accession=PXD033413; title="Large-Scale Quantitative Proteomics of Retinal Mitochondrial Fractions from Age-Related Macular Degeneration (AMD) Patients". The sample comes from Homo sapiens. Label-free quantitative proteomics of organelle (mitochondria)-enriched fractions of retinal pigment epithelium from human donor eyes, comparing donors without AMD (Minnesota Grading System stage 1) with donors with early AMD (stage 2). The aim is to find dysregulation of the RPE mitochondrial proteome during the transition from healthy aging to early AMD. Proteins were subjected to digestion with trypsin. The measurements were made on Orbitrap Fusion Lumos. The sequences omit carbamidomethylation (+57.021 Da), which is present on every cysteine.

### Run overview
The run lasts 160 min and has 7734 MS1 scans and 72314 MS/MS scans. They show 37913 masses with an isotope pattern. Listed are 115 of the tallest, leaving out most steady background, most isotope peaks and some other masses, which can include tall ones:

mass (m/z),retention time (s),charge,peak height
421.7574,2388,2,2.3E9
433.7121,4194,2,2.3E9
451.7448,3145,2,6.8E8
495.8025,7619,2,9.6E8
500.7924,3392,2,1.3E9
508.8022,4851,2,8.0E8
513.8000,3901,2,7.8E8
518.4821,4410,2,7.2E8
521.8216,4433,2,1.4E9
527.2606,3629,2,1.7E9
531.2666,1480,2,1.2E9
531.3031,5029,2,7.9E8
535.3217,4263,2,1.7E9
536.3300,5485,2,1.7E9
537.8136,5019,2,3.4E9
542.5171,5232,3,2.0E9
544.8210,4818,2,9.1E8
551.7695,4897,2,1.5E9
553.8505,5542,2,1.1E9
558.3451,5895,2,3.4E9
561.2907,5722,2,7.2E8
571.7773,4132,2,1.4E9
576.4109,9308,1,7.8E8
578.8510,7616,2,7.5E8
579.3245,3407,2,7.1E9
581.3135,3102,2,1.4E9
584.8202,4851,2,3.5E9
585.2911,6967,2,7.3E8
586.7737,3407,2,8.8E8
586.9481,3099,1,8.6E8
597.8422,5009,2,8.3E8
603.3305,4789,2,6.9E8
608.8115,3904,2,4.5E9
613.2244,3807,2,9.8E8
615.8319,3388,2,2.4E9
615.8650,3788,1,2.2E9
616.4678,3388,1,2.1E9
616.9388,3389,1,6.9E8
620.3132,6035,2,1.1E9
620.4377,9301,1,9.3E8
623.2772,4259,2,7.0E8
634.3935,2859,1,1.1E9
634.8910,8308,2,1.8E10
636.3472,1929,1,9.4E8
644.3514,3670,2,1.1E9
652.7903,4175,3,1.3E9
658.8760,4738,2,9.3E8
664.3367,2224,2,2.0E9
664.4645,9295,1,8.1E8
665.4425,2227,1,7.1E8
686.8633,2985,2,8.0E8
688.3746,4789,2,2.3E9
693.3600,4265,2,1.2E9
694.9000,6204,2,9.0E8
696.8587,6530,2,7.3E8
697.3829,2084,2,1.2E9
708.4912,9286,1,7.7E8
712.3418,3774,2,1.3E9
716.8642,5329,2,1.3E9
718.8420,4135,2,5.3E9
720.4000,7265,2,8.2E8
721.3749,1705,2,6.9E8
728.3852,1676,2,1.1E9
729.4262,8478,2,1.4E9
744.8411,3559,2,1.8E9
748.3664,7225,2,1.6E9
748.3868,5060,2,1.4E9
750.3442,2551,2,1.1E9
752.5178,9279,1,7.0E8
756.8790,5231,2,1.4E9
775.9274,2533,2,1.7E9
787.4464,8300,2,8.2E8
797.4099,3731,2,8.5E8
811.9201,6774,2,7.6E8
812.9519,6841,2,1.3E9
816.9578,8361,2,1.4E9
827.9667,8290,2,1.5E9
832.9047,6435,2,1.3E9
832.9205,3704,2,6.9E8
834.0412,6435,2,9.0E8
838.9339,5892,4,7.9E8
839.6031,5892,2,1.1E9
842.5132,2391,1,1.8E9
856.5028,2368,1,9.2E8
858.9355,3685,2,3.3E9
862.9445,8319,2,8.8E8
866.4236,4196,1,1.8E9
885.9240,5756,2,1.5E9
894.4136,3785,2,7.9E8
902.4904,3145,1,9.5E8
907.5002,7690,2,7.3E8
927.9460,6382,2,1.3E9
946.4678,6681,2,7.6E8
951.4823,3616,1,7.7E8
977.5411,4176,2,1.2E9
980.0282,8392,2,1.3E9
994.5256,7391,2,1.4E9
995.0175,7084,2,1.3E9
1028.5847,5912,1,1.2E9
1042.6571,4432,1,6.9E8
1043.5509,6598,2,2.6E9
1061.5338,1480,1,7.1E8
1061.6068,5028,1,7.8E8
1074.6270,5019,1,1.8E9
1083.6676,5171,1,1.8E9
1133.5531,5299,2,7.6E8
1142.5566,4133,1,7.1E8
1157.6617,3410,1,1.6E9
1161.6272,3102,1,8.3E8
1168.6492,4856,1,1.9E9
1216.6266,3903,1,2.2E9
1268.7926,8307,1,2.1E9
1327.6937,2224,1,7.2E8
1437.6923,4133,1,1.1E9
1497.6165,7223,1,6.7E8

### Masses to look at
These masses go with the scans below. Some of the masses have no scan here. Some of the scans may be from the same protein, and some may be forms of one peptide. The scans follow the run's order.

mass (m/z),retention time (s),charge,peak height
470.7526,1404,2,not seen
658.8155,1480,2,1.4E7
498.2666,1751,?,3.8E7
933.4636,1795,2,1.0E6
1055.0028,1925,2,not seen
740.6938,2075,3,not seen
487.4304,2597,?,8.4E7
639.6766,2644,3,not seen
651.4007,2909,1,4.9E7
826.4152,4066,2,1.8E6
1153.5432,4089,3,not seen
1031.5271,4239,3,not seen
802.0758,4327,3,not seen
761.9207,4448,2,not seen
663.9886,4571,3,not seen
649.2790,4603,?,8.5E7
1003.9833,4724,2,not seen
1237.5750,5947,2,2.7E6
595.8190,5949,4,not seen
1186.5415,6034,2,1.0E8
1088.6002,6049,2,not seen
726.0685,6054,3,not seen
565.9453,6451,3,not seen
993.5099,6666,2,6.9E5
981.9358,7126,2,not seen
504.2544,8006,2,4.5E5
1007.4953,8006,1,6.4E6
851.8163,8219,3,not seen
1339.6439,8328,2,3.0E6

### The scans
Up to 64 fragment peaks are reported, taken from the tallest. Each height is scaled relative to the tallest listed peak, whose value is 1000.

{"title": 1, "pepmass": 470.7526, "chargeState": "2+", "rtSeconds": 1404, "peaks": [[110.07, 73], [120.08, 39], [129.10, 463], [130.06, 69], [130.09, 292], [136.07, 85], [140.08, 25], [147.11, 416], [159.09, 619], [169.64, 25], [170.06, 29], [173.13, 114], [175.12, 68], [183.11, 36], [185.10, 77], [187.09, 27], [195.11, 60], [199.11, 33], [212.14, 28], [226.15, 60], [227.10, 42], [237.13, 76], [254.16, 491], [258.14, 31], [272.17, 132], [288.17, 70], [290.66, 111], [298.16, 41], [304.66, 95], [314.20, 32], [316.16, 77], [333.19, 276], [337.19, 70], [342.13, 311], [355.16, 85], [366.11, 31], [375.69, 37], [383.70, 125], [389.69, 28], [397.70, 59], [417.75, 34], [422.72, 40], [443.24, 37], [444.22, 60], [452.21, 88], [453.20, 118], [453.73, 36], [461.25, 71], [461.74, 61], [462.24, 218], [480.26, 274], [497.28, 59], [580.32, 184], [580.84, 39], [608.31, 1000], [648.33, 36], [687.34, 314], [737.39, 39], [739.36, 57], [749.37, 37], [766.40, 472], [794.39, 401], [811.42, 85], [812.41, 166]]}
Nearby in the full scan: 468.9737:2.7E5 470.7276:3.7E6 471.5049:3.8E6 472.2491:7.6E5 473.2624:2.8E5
Best candidate: PRPEQWK (strong, 85%)
Protein: Aspartate aminotransferase, mitochondrial (GOT2, P00505) (or a close relative)
Fragment annotation:
129.10: y1-H2O
130.09: y1-NH3
147.11: y1
159.09: W immonium
199.11: internal PE-CO
227.10: internal PE
237.13: b2-NH3
254.16: b2
304.66: b5(2+)
316.16: y2-NH3
333.19: y2
355.16: internal PEQ
397.70: b6(2+)
444.22: y3-NH3
461.25: y3
461.74: prec-H2O(2+)
462.24: prec-NH3(2+)
480.26: b4
580.32: a5
608.31: b5
687.34: y5
766.40: a6
794.39: b6

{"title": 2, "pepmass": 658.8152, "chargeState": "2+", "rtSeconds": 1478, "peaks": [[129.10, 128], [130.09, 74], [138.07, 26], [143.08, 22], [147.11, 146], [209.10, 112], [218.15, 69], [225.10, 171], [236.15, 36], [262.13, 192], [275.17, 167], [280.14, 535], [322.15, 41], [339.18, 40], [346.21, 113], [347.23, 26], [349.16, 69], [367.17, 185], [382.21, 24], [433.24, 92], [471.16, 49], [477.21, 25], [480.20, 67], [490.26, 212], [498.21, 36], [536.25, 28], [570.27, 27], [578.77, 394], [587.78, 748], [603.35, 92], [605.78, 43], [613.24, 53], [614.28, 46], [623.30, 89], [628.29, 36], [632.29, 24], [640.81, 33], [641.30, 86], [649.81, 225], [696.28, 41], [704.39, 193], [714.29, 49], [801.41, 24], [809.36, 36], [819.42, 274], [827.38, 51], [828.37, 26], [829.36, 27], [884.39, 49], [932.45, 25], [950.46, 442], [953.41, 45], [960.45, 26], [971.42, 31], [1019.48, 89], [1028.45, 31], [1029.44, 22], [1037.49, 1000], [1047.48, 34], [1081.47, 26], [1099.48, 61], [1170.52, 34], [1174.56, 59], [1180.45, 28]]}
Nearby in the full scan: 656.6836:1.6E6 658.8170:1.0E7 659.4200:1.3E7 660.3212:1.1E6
Best candidate: AAHSMDTLGSAGAK (very strong, 99%)
Protein: Acyl-CoA dehydrogenase family member 11 (ACAD11, Q709F0)
Fragment annotation:
129.10: y1-H2O
130.09: y1-NH3
143.08: b2
147.11: y1
209.10: internal AH
218.15: y2
225.10: internal HS
262.13: b3-H2O
275.17: y3
280.14: b3
339.18: a4
346.21: y4
349.16: b4-H2O
367.17: b4
433.24: y5
471.16: internal HSMD
477.21: b10-H2O(2+)
480.20: b5-H2O
490.26: y6
498.21: b5
578.77: y12-H2O(2+)
587.78: y12(2+)
603.35: y7
613.24: b6
623.30: y13(2+)
649.81: prec-H2O(2+)
696.28: b7-H2O
704.39: y8
714.29: b7
801.41: y9-H2O
809.36: b8-H2O
819.42: y9
827.38: b8
884.39: b9
932.45: y10-H2O
950.46: y10
953.41: b10-H2O
971.42: b10
1019.48: y11-H2O
1037.49: y11
1081.47: b12-H2O
1099.48: b12
1170.52: b13
1174.56: y12

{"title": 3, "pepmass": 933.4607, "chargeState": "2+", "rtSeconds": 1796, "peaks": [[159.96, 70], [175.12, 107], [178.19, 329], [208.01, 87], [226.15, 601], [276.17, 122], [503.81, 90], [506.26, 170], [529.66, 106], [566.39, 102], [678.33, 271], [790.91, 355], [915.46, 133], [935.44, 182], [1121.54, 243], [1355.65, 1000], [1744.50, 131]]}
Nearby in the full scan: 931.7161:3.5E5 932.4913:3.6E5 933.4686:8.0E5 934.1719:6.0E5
Best candidate: GPMPKPHSVSLNDTETR (strong, 90%)
Protein: Vesicle-associated membrane protein-associated protein A (VAPA, Q9P0L0)
Fragment annotation:
175.12: y1
226.15: internal PK
276.17: y2
506.26: y4
678.33: y12(2+)
790.91: y14(2+)
935.44: y8
1121.54: y10
1355.65: y12

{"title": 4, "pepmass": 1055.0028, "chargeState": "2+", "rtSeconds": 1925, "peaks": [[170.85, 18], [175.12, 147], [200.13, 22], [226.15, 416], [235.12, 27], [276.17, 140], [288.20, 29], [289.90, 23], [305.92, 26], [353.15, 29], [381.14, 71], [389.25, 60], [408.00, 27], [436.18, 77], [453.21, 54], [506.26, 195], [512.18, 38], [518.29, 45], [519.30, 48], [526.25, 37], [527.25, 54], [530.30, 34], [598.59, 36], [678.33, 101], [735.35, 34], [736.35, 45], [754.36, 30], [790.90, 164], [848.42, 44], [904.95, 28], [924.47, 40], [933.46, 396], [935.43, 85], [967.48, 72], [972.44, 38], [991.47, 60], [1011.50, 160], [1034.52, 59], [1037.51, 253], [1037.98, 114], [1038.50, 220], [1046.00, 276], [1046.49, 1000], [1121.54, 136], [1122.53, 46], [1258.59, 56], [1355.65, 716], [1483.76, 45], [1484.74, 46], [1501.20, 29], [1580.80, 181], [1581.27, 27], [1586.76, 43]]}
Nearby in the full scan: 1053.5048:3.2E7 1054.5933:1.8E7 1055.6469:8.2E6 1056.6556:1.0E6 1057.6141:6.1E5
Relative to scan 3, this peptide measures about 243.08 Da heavier. Shared peaks include that scan's y1, y2, y4, y8, y10, y12, y12(2+) and y14(2+).
Best candidate: QDGPMPKPHSVSLNDTETR (very strong, 99%)
Protein: Vesicle-associated membrane protein-associated protein A (VAPA, Q9P0L0)
Fragment annotation:
175.12: y1
226.15: internal PK
235.12: internal PH
276.17: y2
381.14: b4-NH3
506.26: y4
512.18: b5-NH3
678.33: y12(2+)
736.35: b7-H2O
754.36: b7
790.90: y14(2+)
848.42: y7
904.95: y16(2+)
924.47: y17-H2O(2+)
933.46: y17(2+)
935.43: y8
1034.52: y9
1046.00: prec-H2O(2+)
1046.49: prec-NH3(2+)
1121.54: y10
1258.59: y11
1355.65: y12
1483.76: y13
1580.80: y14

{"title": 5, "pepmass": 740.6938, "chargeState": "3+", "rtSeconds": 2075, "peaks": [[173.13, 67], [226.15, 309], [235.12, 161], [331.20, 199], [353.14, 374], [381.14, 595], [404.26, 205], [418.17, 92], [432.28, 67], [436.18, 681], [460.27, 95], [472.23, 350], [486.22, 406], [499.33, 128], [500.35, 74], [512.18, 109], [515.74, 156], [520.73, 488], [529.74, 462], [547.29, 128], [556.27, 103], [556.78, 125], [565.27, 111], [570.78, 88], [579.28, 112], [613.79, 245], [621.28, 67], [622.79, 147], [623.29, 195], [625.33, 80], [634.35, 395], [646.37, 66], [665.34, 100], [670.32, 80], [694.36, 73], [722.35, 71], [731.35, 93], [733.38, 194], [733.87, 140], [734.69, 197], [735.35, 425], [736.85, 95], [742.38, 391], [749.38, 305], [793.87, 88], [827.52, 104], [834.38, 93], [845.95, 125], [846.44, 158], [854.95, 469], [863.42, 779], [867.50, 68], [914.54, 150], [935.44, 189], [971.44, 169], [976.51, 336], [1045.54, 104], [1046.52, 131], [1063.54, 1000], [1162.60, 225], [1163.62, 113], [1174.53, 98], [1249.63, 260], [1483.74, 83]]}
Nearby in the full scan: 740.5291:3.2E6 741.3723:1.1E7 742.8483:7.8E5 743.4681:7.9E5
Best candidate: (-17.03)-QDGPMPKPHSVSLNDTETRK (very strong, 99%)
Protein: Vesicle-associated membrane protein-associated protein A (VAPA, Q9P0L0)
Fragment annotation:
226.15: internal PK
235.12: internal PH
353.14: a4
381.14: b4
404.26: y3
460.27: internal PKPH
486.22: b9(2+)
512.18: b5
520.73: b10-H2O(2+)
529.74: b10(2+)
579.28: b11(2+)
613.79: b12-H2O(2+)
622.79: b12(2+)
623.29: b12(2+)+i
634.35: y5
646.37: internal PKPHSV
665.34: y18(3+)
670.32: b13-H2O(2+)
733.87: y13-NH3(2+)
734.69: prec-H2O(3+)
742.38: y13(2+)
749.38: y6
793.87: b15(2+)
834.38: b8
845.95: y15-H2O(2+)
846.44: y15-NH3(2+)
854.95: y15(2+)
863.42: y7
971.44: b9
976.51: y8
1045.54: y9-H2O
1046.52: y9-NH3
1063.54: y9
1162.60: y10
1249.63: y11
1483.74: y13

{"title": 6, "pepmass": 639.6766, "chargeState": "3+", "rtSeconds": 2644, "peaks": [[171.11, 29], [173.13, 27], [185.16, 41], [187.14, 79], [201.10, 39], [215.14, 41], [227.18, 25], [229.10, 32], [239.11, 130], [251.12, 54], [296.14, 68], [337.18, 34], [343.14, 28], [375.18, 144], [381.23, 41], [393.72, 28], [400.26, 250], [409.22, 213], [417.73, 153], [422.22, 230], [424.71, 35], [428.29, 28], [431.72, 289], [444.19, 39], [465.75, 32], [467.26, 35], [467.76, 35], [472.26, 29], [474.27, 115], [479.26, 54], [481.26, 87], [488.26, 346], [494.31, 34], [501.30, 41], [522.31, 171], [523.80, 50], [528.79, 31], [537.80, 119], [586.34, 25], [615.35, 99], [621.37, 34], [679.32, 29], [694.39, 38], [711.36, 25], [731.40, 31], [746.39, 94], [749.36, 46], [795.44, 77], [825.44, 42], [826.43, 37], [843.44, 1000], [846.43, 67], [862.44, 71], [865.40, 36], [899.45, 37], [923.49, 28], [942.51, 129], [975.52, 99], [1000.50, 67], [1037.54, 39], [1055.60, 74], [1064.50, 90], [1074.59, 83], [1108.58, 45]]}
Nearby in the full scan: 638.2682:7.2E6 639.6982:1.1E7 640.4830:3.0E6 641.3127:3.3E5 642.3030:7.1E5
Best candidate: HKQHSMILVPMNTPGVK (very strong, 99%)
Protein: Acyl-CoA dehydrogenase family member 11 (ACAD11, Q709F0)
Fragment annotation:
201.10: internal PM-CO
227.18: internal IL
229.10: internal PM
343.14: internal PMN
375.18: b6(2+)
400.26: y4
422.22: y8(2+)
431.72: b7(2+)
444.19: internal PMNT
479.26: b8-H2O(2+)
488.26: b8(2+)
501.30: y5
528.79: b9-H2O(2+)
537.80: b9(2+)
615.35: y6
746.39: y7
749.36: b6
825.44: y8-H2O
843.44: y8
862.44: b7
942.51: y9
975.52: b8
1055.60: y10
1074.59: b9

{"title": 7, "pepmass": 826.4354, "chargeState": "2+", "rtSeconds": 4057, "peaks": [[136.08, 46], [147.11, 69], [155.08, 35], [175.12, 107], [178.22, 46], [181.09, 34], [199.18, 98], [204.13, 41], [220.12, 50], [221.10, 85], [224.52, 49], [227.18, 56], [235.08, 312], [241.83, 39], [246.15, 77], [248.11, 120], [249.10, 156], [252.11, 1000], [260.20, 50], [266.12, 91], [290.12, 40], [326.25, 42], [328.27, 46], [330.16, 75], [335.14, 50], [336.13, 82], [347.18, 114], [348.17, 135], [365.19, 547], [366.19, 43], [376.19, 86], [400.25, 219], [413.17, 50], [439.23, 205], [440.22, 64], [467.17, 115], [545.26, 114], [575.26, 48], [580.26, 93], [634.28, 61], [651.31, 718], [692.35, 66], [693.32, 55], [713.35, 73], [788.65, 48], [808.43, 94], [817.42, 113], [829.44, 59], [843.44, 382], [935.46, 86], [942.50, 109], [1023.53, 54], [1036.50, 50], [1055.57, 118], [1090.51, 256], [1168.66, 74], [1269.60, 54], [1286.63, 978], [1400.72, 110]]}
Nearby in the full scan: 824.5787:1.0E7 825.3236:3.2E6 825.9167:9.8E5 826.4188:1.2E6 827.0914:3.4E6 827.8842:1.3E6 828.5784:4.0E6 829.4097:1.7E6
Against scan 6, the neutral mass is about 265.15 Da lighter. Recurring here: that scan's y4, y8 and y9.
Best candidate: QHSMILVPMNTPGVK (very strong, 99%)
Protein: Acyl-CoA dehydrogenase family member 11 (ACAD11, Q709F0)
Fragment annotation:
147.11: y1
248.11: b2-H2O
249.10: b2-NH3
266.12: b2
335.14: b3-H2O
336.13: b3-NH3
400.25: y4
467.17: b4-NH3
580.26: b5-NH3
692.35: b6-H2O
817.42: prec-H2O(2+)
843.44: y8
942.50: y9
1055.57: y10
1168.66: y11
Probably co-isolated: NHLPVPNLDPDTYR (2+, m/z 825.91): y1 175.12, b2 252.11, b3 365.19, y3 439.23, y5 651.31, y9 1090.51, y11 1286.63

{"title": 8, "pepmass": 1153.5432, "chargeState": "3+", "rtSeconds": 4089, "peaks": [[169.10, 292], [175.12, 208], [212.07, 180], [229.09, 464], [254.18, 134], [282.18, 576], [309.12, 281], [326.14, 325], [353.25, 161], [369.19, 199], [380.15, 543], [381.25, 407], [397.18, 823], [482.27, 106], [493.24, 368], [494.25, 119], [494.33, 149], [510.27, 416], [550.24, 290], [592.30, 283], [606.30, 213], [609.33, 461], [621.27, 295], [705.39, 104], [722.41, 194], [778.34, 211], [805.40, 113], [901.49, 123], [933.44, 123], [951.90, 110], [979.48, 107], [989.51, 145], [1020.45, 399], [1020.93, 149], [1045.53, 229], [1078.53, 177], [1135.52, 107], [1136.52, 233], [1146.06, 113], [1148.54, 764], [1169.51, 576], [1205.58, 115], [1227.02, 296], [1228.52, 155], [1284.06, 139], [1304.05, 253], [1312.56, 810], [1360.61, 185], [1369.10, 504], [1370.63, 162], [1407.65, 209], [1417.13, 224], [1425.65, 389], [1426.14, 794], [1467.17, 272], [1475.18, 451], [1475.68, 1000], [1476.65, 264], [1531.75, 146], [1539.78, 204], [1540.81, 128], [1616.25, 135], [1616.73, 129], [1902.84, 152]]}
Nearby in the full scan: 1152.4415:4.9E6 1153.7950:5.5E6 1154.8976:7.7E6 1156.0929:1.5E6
Best candidate: NNPAIVIIGNNGQIHYDHQN(-17.03)DGASQALASCQR (moderate, 65%); alternatively NNPAIVIIGNNGQIHYDHQ(-17.03)NDGASQALASCQR (very weak, 5%)
Positional isomers that this scan does not fully resolve.
Protein: Protein ERGIC-53 (LMAN1, P49257), if the peptide is right
Fragment annotation (top candidate):
169.10: internal PA
175.12: y1
212.07: b2-NH3
229.09: b2
282.18: internal PAI
309.12: b3-NH3
326.14: b3
369.19: a4
380.15: b4-NH3
381.25: internal PAIV
397.18: b4
482.27: a5
493.24: b5-NH3
494.33: internal PAIVI
510.27: b5
550.24: y4
592.30: b6-NH3
609.33: b6
621.27: y5
705.39: b7-NH3
722.41: b7
805.40: y7
1020.93: y18(2+)
1148.54: y11
1227.02: y22(2+)
1284.06: y23(2+)
1304.05: y24-NH3(2+)
1312.56: y24(2+)
1369.10: y25(2+)
1417.13: y26-NH3(2+)
1425.65: y26(2+)
1426.14: y26(2+)+i
1475.18: y27(2+)
1475.68: y27(2+)+i

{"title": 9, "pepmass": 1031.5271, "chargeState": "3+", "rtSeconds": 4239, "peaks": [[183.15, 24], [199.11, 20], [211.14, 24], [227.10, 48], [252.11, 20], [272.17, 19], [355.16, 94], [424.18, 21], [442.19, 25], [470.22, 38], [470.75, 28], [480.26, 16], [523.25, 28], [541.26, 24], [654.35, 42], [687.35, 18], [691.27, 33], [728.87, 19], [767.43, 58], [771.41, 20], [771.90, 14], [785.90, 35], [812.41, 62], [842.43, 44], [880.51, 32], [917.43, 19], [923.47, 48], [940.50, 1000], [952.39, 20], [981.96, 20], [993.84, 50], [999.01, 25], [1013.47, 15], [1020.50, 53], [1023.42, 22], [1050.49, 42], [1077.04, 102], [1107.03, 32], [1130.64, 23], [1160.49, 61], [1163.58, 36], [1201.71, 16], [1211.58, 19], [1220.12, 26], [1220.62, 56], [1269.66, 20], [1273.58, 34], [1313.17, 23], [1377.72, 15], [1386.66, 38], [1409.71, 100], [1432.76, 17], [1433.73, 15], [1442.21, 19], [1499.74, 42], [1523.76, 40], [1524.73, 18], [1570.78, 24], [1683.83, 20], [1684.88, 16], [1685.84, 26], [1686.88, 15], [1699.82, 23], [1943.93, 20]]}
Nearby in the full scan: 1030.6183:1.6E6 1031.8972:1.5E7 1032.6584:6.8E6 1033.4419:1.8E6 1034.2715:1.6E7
Best candidate: IPEQSVLLLHACAHNPTGVDPRPEQWK (very strong, 99%)
Protein: Aspartate aminotransferase, mitochondrial (GOT2, P00505)
Fragment annotation:
183.15: a2
199.11: internal PT
211.14: b2
227.10: internal PE
252.11: internal HN
355.16: internal PEQ
442.19: internal PEQS
470.22: internal PTGVD
470.75: y7(2+)
480.26: internal PRPE
541.26: internal PEQSV
654.35: b6
687.35: y5
767.43: b7
842.43: b15(2+)
880.51: b8
923.47: y7-NH3
940.50: y7
981.96: y17(2+)
993.84: y26(3+)
1050.49: y18(2+)
1077.04: b20(2+)
1107.03: y19(2+)
1163.58: y20(2+)
1220.12: y21(2+)
1220.62: y21(2+)+i
1269.66: y22(2+)
1313.17: y23(2+)
1409.71: y12
1432.76: b13
1523.76: y13

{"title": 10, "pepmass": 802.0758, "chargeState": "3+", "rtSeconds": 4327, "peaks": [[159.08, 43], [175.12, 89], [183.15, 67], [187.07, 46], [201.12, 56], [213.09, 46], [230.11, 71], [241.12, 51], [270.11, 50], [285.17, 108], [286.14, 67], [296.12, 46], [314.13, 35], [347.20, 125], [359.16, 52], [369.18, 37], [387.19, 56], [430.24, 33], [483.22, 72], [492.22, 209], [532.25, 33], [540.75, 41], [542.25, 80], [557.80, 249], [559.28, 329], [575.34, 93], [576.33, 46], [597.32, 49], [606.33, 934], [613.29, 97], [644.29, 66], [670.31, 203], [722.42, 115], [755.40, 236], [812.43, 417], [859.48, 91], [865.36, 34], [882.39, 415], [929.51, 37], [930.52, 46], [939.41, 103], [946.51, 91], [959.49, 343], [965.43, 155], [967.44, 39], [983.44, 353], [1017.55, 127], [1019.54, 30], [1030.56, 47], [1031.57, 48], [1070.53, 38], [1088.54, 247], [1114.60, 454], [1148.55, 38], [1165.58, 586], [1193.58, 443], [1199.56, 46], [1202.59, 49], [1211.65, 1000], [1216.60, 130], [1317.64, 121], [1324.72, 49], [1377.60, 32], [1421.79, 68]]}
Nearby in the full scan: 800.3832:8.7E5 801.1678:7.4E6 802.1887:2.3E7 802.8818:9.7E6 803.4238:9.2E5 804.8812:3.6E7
Best candidate: RQPCAGPDTPIPPASHFSLSLR (very strong, 99%)
Protein: Inositol polyphosphate 5-phosphatase K (INPP5K, Q9BT40)
Fragment annotation:
159.08: internal AS
175.12: y1
201.12: internal SL
213.09: internal PD
270.11: internal GPD
285.17: b2
296.12: internal PDT-H2O
314.13: internal PDT
430.24: y7(2+)
483.22: b9-H2O(2+)
492.22: b9(2+)
540.75: b10(2+)
542.25: b4
557.80: y10(2+)
597.32: y11-H2O(2+)
606.33: y11(2+)
613.29: b5
670.31: b6
722.42: y6
859.48: y7
865.36: b8-NH3
882.39: b8
946.51: y8
965.43: b9-H2O
983.44: b9
1017.55: y9
1114.60: y10
1165.58: a11
1193.58: b11
1211.65: y11
1324.72: y12
1421.79: y13

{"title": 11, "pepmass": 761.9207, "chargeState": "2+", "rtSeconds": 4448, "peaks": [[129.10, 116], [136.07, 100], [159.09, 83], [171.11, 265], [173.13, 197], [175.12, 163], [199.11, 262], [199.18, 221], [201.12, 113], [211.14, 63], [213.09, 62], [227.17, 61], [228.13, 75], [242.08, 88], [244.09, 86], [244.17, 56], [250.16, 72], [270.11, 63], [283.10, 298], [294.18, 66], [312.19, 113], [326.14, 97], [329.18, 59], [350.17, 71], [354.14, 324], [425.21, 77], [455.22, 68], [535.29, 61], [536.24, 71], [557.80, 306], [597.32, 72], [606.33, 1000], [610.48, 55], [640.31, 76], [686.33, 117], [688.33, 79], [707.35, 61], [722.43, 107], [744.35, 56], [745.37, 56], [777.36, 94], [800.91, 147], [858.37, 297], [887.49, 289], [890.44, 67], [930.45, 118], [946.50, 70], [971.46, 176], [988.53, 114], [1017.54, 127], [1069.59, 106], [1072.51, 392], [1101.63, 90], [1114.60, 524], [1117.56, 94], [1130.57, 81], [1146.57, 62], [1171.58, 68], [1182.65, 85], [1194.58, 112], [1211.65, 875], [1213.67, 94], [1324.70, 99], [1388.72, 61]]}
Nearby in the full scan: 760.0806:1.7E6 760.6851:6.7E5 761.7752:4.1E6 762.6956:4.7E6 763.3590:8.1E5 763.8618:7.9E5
Relative to scan 10, the neutral mass is about 881.38 Da lighter. Shared peaks include scan 10's y1, y6, y8, y9, y10, y10(2+), y11 and y11(2+).
Best candidate: TPIPPASHFSLSLR (very strong, 99%)
Protein: Inositol polyphosphate 5-phosphatase K (INPP5K, Q9BT40)
Fragment annotation:
171.11: a2
173.13: internal SL-CO
175.12: y1
199.11: b2
201.12: internal SL
211.14: internal PI
294.18: b3-H2O
312.19: b3
557.80: y10(2+)
597.32: y11-H2O(2+)
606.33: y11(2+)
722.43: y6
946.50: y8
1017.54: y9
1114.60: y10
1211.65: y11

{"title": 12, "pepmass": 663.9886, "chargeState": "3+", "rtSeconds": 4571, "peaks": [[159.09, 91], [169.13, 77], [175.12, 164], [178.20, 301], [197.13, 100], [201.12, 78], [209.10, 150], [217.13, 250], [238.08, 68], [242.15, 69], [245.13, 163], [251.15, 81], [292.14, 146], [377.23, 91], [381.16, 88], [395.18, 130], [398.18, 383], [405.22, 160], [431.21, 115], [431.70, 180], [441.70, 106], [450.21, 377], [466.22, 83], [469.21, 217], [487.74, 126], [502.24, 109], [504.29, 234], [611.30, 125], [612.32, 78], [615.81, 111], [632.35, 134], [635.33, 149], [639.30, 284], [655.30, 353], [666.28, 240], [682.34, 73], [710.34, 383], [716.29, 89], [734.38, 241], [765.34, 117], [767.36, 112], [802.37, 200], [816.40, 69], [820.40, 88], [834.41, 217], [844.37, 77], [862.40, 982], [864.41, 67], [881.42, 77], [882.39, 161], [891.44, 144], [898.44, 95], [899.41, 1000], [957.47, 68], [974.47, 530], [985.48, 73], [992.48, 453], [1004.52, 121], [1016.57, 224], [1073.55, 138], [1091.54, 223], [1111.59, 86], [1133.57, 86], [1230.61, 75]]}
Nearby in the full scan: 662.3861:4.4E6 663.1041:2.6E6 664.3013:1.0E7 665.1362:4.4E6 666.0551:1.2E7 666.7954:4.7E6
Best candidate: GPHLVQSDGTVPFWAHAGN (very strong, 99%)
Protein: Protein ERGIC-53 (LMAN1, P49257)
Fragment annotation:
159.09: W immonium
169.13: internal VP-CO
197.13: internal VP
201.12: internal TV
209.10: internal AH
217.13: internal PF-CO
245.13: internal PF
251.15: internal HL
292.14: b3
377.23: a4
381.16: y4-NH3
395.18: internal WAH
398.18: y4
405.22: b4
431.21: internal PFW
441.70: y8-NH3(2+)
450.21: y8(2+)
466.22: internal WAHA
469.21: y5
487.74: b10-H2O(2+)
504.29: b5
632.35: b6
639.30: internal PFWAH
655.30: y6
710.34: internal PFWAHA
802.37: y7
816.40: b8-H2O
834.41: b8
882.39: y8-NH3
891.44: b9
899.41: y8
974.47: b10-H2O
992.48: b10
1073.55: b11-H2O
1091.54: b11

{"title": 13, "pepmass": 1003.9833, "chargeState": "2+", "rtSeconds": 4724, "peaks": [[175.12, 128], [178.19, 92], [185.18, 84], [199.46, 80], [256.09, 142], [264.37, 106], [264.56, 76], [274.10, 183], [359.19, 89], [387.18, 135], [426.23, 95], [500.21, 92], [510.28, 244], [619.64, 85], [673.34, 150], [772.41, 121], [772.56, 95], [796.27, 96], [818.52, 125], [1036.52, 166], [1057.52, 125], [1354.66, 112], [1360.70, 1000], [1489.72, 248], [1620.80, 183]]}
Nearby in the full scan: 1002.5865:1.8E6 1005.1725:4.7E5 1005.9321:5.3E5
Best candidate: ASDIMEPNLTYVYPHTR (very strong, 99%)
Protein: H(+)/Cl(-) exchange transporter 6 (CLCN6, P51797)
Fragment annotation:
175.12: y1
256.09: b3-H2O
274.10: b3
359.19: a4
387.18: b4
426.23: internal PNLT
500.21: b5-H2O
510.28: y4
673.34: y5
772.41: y6
1036.52: y8
1360.70: y11
1489.72: y12
1620.80: y13

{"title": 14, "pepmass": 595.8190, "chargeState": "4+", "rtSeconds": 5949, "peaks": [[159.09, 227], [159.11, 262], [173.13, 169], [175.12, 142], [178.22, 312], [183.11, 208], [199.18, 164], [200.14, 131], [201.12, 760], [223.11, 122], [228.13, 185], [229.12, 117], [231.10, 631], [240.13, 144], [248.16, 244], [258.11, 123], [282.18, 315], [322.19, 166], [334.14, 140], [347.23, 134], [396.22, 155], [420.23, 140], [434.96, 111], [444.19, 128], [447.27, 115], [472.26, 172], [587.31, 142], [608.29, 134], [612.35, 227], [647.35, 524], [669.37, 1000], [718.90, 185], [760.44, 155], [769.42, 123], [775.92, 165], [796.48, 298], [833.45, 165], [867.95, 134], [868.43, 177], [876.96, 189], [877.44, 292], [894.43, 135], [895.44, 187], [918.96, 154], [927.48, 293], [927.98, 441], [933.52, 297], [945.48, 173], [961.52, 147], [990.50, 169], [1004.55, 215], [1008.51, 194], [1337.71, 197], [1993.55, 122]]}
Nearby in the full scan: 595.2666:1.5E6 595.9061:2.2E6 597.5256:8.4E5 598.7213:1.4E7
Best candidate: ISVAGVTSS(+27.99)NVGYLAHAIHQVTK (moderate, 65%); alternatively ISVAGVTS(+27.99)SNVGYLAHAIHQVTK (very weak, 20%)
Positional isomers that this scan does not fully resolve.
Protein: Aspartate aminotransferase, mitochondrial (GOT2, P00505)
Fragment annotation (top candidate):
173.13: a2
183.11: b2-H2O
200.14: internal QV-CO
201.12: b2
228.13: internal QV
248.16: y2
282.18: b3-H2O
322.19: internal LAH
347.23: y3
612.35: y5
669.37: y12(2+)
718.90: y13(2+)
775.92: y14(2+)
796.48: y7
833.45: y15(2+)
867.95: y16-H2O(2+)
868.43: y16-NH3(2+)
876.96: y16(2+)
918.96: y17-NH3(2+)
927.48: y17(2+)
927.98: y17(2+)+i
933.52: y8
1004.55: y9
1008.51: b20-H2O(2+)
1337.71: y12

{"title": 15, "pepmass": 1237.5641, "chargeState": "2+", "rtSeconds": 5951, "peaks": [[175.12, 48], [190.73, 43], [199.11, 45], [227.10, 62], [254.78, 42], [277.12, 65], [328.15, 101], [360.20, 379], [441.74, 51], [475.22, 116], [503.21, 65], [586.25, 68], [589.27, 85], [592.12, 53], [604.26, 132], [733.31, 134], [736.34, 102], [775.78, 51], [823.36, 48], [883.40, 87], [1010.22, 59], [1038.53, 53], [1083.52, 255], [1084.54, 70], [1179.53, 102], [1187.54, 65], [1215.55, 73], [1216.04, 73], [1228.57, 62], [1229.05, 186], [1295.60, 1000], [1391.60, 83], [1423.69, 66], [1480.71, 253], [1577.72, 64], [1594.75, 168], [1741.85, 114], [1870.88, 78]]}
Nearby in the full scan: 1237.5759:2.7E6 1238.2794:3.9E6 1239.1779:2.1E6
Best candidate: TPEFEEFNGKPDSLFFNDGQR (very strong, 99%)
Protein: Anoctamin-6 (ANO6, Q4KMQ2)
Fragment annotation:
175.12: y1
199.11: b2
227.10: internal PE
277.12: internal EF
328.15: b3
360.20: y3
475.22: b4
503.21: internal PEFE
586.25: b5-H2O
589.27: y5
604.26: b5
733.31: b6
736.34: y6
883.40: y7
1083.52: y9
1179.53: b10
1228.57: prec-H2O(2+)
1229.05: prec-NH3(2+)
1295.60: y11
1391.60: b12
1423.69: y12
1480.71: y13
1577.72: y14-NH3
1594.75: y14
1741.85: y15
1870.88: y16

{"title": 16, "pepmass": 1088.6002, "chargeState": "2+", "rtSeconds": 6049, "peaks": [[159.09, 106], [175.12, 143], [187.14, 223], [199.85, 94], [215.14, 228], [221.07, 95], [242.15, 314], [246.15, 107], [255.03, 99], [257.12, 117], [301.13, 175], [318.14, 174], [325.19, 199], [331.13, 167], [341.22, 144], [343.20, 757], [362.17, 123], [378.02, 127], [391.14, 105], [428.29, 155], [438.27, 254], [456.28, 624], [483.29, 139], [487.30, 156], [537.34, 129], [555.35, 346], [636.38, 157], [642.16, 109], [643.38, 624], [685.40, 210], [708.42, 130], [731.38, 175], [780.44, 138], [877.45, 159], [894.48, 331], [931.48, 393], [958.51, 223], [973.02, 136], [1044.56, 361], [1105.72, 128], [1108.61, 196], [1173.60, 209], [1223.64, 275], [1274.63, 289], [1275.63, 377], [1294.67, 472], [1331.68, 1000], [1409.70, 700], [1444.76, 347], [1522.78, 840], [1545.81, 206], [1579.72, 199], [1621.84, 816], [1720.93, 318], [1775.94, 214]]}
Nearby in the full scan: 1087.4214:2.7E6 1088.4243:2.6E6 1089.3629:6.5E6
Best candidate: TLQLVVLDADTINHPAQLSK (very strong, 99%)
Protein: Voltage-dependent L-type calcium channel subunit beta-2 (CACNB2, Q08289)
Fragment annotation:
187.14: a2
215.14: b2
242.15: internal LQ
325.19: b3-H2O
341.22: internal QLV
343.20: b3
438.27: b4-H2O
456.28: b4
537.34: b5-H2O
555.35: b5
643.38: y6
780.44: y7
877.45: y8-NH3
894.48: y8
973.02: y18-NH3(2+)
1108.61: y10
1223.64: y11
1294.67: y12
1409.70: y13
1522.78: y14
1621.84: y15
1720.93: y16

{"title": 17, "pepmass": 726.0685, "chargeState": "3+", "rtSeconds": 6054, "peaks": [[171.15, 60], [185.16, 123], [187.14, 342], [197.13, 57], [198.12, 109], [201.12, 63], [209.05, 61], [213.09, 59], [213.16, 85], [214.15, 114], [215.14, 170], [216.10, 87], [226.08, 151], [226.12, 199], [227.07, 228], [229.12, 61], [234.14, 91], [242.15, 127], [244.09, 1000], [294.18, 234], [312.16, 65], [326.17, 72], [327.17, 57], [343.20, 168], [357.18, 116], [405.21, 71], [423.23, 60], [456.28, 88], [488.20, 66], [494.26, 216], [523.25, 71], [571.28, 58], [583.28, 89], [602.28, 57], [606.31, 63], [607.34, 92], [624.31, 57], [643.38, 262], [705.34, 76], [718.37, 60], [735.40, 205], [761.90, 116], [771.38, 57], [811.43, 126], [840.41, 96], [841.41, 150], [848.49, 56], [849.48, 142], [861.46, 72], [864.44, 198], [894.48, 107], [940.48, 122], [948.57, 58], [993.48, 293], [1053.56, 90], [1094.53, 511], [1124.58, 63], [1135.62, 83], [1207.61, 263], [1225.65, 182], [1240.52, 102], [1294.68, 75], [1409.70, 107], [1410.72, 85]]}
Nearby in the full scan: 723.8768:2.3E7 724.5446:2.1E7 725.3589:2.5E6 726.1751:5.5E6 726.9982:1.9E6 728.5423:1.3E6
Same neutral mass as scan 16, at another charge and at about the same time. Recurring here: that scan's b2, b3, b4, y6, y8, y12 and y13.
Best candidate: TLQLVVLDADTINHPAQLSK (very strong, 99%)
Protein: Voltage-dependent L-type calcium channel subunit beta-2 (CACNB2, Q08289)
Fragment annotation:
187.14: a2
197.13: b2-H2O
215.14: b2
234.14: y2
326.17: b3-NH3
343.20: b3
456.28: b4
643.38: y6
705.34: y13(2+)
761.90: y14(2+)
811.43: y15(2+)
894.48: y8
1294.68: y12
1409.70: y13

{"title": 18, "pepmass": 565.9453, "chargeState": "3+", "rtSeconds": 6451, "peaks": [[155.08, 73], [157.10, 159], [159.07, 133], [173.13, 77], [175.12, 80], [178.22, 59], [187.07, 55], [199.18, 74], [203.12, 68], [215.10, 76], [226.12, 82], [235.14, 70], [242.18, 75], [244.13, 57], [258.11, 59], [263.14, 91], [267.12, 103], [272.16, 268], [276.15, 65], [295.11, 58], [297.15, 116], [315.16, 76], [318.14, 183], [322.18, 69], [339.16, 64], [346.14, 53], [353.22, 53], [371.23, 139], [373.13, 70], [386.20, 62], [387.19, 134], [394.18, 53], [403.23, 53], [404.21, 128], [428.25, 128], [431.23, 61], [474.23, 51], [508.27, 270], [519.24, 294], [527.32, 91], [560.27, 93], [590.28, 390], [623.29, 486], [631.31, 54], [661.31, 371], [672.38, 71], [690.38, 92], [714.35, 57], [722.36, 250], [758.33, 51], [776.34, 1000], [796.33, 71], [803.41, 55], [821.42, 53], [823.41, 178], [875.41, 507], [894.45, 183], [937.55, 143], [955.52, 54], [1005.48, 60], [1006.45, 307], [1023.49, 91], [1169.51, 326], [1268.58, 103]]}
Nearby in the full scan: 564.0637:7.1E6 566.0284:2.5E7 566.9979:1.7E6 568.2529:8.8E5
Best candidate: GVSAIVYMVDAADQEK (very strong, 99%)
Protein: ADP-ribosylation factor-like protein 8A (ARL8A, Q96BM9)
Fragment annotation:
157.10: b2
159.07: internal SA
187.07: internal DA
215.10: internal VD
226.12: b3-H2O
235.14: internal VY-CO
244.13: b3
258.11: internal QE
263.14: internal VY
267.12: internal YM-CO
272.16: internal SAI
276.15: y2
295.11: internal YM
297.15: b4-H2O
315.16: b4
346.14: internal MVD
371.23: internal VSAI
373.13: internal DQE
386.20: y3-H2O
387.19: y3-NH3
394.18: internal VYM
404.21: y3
428.25: b5
519.24: y4
527.32: b6
560.27: prec-NH3(3+)
590.28: y5
661.31: y6
672.38: b7-H2O
690.38: b7
758.33: y7-H2O
776.34: y7
803.41: b8-H2O
821.42: b8
875.41: y8
1006.45: y9
1169.51: y10
1268.58: y11
Probably co-isolated: LKPGYLEATVDWFR (3+, m/z 565.63): y1 175.12, b2 242.18, y2 322.18, y3 508.27, y4 623.29, y5 722.36, y6 823.41, y7 894.45, y8 1023.49

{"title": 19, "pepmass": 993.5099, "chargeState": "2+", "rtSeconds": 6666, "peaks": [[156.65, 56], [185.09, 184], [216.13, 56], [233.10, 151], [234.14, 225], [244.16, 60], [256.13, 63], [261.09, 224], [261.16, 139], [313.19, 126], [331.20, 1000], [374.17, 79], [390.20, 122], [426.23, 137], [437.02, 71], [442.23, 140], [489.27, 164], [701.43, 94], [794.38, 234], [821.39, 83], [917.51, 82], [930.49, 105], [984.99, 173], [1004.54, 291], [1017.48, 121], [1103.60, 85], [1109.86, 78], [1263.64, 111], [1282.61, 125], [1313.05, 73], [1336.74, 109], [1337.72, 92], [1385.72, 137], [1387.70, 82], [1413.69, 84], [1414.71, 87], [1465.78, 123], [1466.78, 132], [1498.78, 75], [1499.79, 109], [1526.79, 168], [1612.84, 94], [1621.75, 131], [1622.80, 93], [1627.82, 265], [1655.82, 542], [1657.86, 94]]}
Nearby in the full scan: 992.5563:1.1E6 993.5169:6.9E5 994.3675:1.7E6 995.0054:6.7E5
Best candidate: EMLFEGGPRPWILEPSK (very strong, 99%)
Protein: Nuclear pore membrane glycoprotein 210 (NUP210, Q8TEM1)
Fragment annotation:
185.09: internal PS
216.13: y2-H2O
233.10: a2
234.14: y2
261.09: b2
261.16: internal LF
313.19: y3-H2O
331.20: y3
374.17: b3
390.20: internal LFE
442.23: y4-H2O
984.99: prec-NH3(2+)
1017.48: b9
1282.61: b11-H2O
1336.74: y12
1413.69: b12
1465.78: y13
1466.78: y13+i
1498.78: a13
1499.79: a13+i
1526.79: b13
1612.84: y14
1627.82: a14
1655.82: b14

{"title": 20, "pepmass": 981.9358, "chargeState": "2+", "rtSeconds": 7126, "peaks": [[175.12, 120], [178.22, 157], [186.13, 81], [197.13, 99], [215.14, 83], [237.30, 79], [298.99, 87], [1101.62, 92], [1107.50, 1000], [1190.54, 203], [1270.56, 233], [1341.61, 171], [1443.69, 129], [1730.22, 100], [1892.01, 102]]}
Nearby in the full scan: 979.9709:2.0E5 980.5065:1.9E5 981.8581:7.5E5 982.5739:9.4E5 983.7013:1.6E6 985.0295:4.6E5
Best candidate: EIDYTAYPWFAGNMER (strong, 90%)
Protein: Guanine nucleotide exchange factor VAV2 (VAV2, P52735)
Fragment annotation:
175.12: y1
215.14: a2
1107.50: y9
1270.56: y10
1341.61: y11

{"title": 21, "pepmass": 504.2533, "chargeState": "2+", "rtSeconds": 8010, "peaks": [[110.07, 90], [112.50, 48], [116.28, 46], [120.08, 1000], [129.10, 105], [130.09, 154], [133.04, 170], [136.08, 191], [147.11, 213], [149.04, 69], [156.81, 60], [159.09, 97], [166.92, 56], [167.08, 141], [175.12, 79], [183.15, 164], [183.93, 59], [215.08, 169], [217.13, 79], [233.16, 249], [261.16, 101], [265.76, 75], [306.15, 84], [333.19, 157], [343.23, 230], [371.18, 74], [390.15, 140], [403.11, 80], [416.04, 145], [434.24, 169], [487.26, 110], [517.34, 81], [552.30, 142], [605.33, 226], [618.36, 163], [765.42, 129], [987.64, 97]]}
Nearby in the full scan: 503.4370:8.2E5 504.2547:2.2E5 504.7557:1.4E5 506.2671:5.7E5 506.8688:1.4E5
Best candidate: (-17.03)-QMFLATWK (very strong, 99%)
Protein: AP-1 complex subunit beta-1 (AP1B1, Q10567)
Fragment annotation:
120.08: F immonium
129.10: y1-H2O
130.09: y1-NH3
147.11: y1
159.09: W immonium
215.08: a2
233.16: internal FL-CO
261.16: internal FL
333.19: y2
390.15: b3
434.24: y3
487.26: y4-H2O
618.36: y5
765.42: y6

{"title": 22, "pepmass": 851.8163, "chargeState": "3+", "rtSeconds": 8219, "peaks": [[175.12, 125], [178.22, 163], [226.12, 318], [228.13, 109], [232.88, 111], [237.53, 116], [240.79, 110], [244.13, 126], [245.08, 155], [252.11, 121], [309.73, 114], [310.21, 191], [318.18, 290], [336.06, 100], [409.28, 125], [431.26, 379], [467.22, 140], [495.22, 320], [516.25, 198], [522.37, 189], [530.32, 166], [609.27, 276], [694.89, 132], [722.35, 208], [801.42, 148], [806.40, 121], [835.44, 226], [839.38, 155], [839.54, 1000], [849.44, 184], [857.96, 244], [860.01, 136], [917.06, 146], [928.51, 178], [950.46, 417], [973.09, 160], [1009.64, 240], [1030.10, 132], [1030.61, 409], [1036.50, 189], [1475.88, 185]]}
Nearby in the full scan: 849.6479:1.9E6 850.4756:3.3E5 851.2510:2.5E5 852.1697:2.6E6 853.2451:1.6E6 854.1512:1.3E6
Best candidate: N(+0.98)ELHNLLDKPQLQGIPVLVLGNK (strong, 95%)
Protein: ADP-ribosylation factor-like protein 8A (ARL8A, Q96BM9) (or a close relative)
Fragment annotation:
226.12: internal PQ
228.13: internal NL
244.13: y2-NH3
245.08: b2
252.11: internal HN
310.21: internal IPV
318.18: y3
409.28: internal PVLV
431.26: y4
467.22: b8-NH3(2+)
495.22: b4
530.32: y5
609.27: b5
722.35: b6
801.42: b14(2+)
835.44: b7
839.54: y8
849.44: b15-NH3(2+)
857.96: b15(2+)
860.01: y16(2+)
950.46: b8
973.09: y18(2+)
1009.64: y10
1030.10: y19(2+)
1475.88: y14

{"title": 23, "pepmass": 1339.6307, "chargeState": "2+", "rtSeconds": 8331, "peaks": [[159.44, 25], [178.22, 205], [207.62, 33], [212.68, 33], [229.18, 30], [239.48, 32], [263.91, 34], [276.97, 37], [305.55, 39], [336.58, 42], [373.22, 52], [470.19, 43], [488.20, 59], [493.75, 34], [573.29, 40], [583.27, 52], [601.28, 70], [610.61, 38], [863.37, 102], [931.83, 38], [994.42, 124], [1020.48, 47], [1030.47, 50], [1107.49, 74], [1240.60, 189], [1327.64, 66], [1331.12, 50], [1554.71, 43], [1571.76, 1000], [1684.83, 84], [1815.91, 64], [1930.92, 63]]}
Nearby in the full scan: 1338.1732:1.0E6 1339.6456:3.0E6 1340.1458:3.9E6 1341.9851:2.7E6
Best candidate: SPSTDIFDMIPFSPISHQSSMPTR (strong, 90%)
Protein: PTB domain-containing engulfment adapter protein 1 (GULP1, Q9UBP9)
Fragment annotation:
373.22: y3
470.19: b5-H2O
488.20: b5
573.29: y5-H2O
583.27: b6-H2O
601.28: b6
863.37: b8
994.42: b9
1030.47: y9
1107.49: b10
1240.60: y11
1327.64: y12
1331.12: prec-NH3(2+)
1554.71: y14-NH3
1571.76: y14
1684.83: y15
1815.91: y16
1930.92: y17

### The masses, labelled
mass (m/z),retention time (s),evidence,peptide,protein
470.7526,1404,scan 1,PRPEQWK,GOT2 (or a close relative)
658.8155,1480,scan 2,AAHSMDTLGSAGAK,ACAD11
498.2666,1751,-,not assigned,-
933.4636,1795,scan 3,GPMPKPHSVSLNDTETR,VAPA
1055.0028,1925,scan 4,QDGPMPKPHSVSLNDTETR,VAPA
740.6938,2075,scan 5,(-17.03)-QDGPMPKPHSVSLNDTETRK,VAPA
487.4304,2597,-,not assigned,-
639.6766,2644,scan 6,HKQHSMILVPMNTPGVK,ACAD11
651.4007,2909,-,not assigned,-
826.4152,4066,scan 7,QHSMILVPMNTPGVK,ACAD11
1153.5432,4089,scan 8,NNPAIVIIGNNGQIHYDHQN(-17.03)DGASQALASCQR (uncertain),"LMAN1, if the peptide is right"
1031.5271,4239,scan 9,IPEQSVLLLHACAHNPTGVDPRPEQWK,GOT2
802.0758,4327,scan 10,RQPCAGPDTPIPPASHFSLSLR,INPP5K
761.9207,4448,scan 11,TPIPPASHFSLSLR,INPP5K
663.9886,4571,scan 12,GPHLVQSDGTVPFWAHAGN,LMAN1
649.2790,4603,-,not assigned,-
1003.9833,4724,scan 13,ASDIMEPNLTYVYPHTR,CLCN6
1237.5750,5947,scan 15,TPEFEEFNGKPDSLFFNDGQR,ANO6
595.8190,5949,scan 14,ISVAGVTSS(+27.99)NVGYLAHAIHQVTK (site uncertain),GOT2
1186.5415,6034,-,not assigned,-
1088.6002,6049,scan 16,TLQLVVLDADTINHPAQLSK,CACNB2
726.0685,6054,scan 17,TLQLVVLDADTINHPAQLSK,CACNB2
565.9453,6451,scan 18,GVSAIVYMVDAADQEK,ARL8A
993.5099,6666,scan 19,EMLFEGGPRPWILEPSK,NUP210
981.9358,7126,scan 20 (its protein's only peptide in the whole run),EIDYTAYPWFAGNMER,VAV2 (rests on one peptide)
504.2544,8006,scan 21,(-17.03)-QMFLATWK,AP1B1
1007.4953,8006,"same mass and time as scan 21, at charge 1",(-17.03)-QMFLATWK,AP1B1
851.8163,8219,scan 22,N(+0.98)ELHNLLDKPQLQGIPVLVLGNK,ARL8A (or a close relative)
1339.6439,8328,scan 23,SPSTDIFDMIPFSPISHQSSMPTR,GULP1

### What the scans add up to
- Scans 1, 9 and 14: 3 peptides of Aspartate aminotransferase, mitochondrial (GOT2, P00505). These scans cover residues 201-227 and 408-430 of its 430 residues. 1 of the peptides could also come from a close relative.
- Scans 2, 6 and 7: 3 peptides of Acyl-CoA dehydrogenase family member 11 (ACAD11, Q709F0). These scans cover residues 564-580 and 691-704 of its 780 residues.
- Scans 3, 4 and 5: 3 peptides of Vesicle-associated membrane protein-associated protein A (VAPA, Q9P0L0). These scans cover residues 155-174 of its 249 residues.
- Scans 10 and 11: 2 peptides of Inositol polyphosphate 5-phosphatase K (INPP5K, Q9BT40). These scans cover residues 277-298 of its 448 residues.
- Scans 18 and 22: 2 peptides of ADP-ribosylation factor-like protein 8A (ARL8A, Q96BM9). These scans cover residues 88-103 and 109-131 of its 186 residues. 1 of the peptides could also come from a close relative.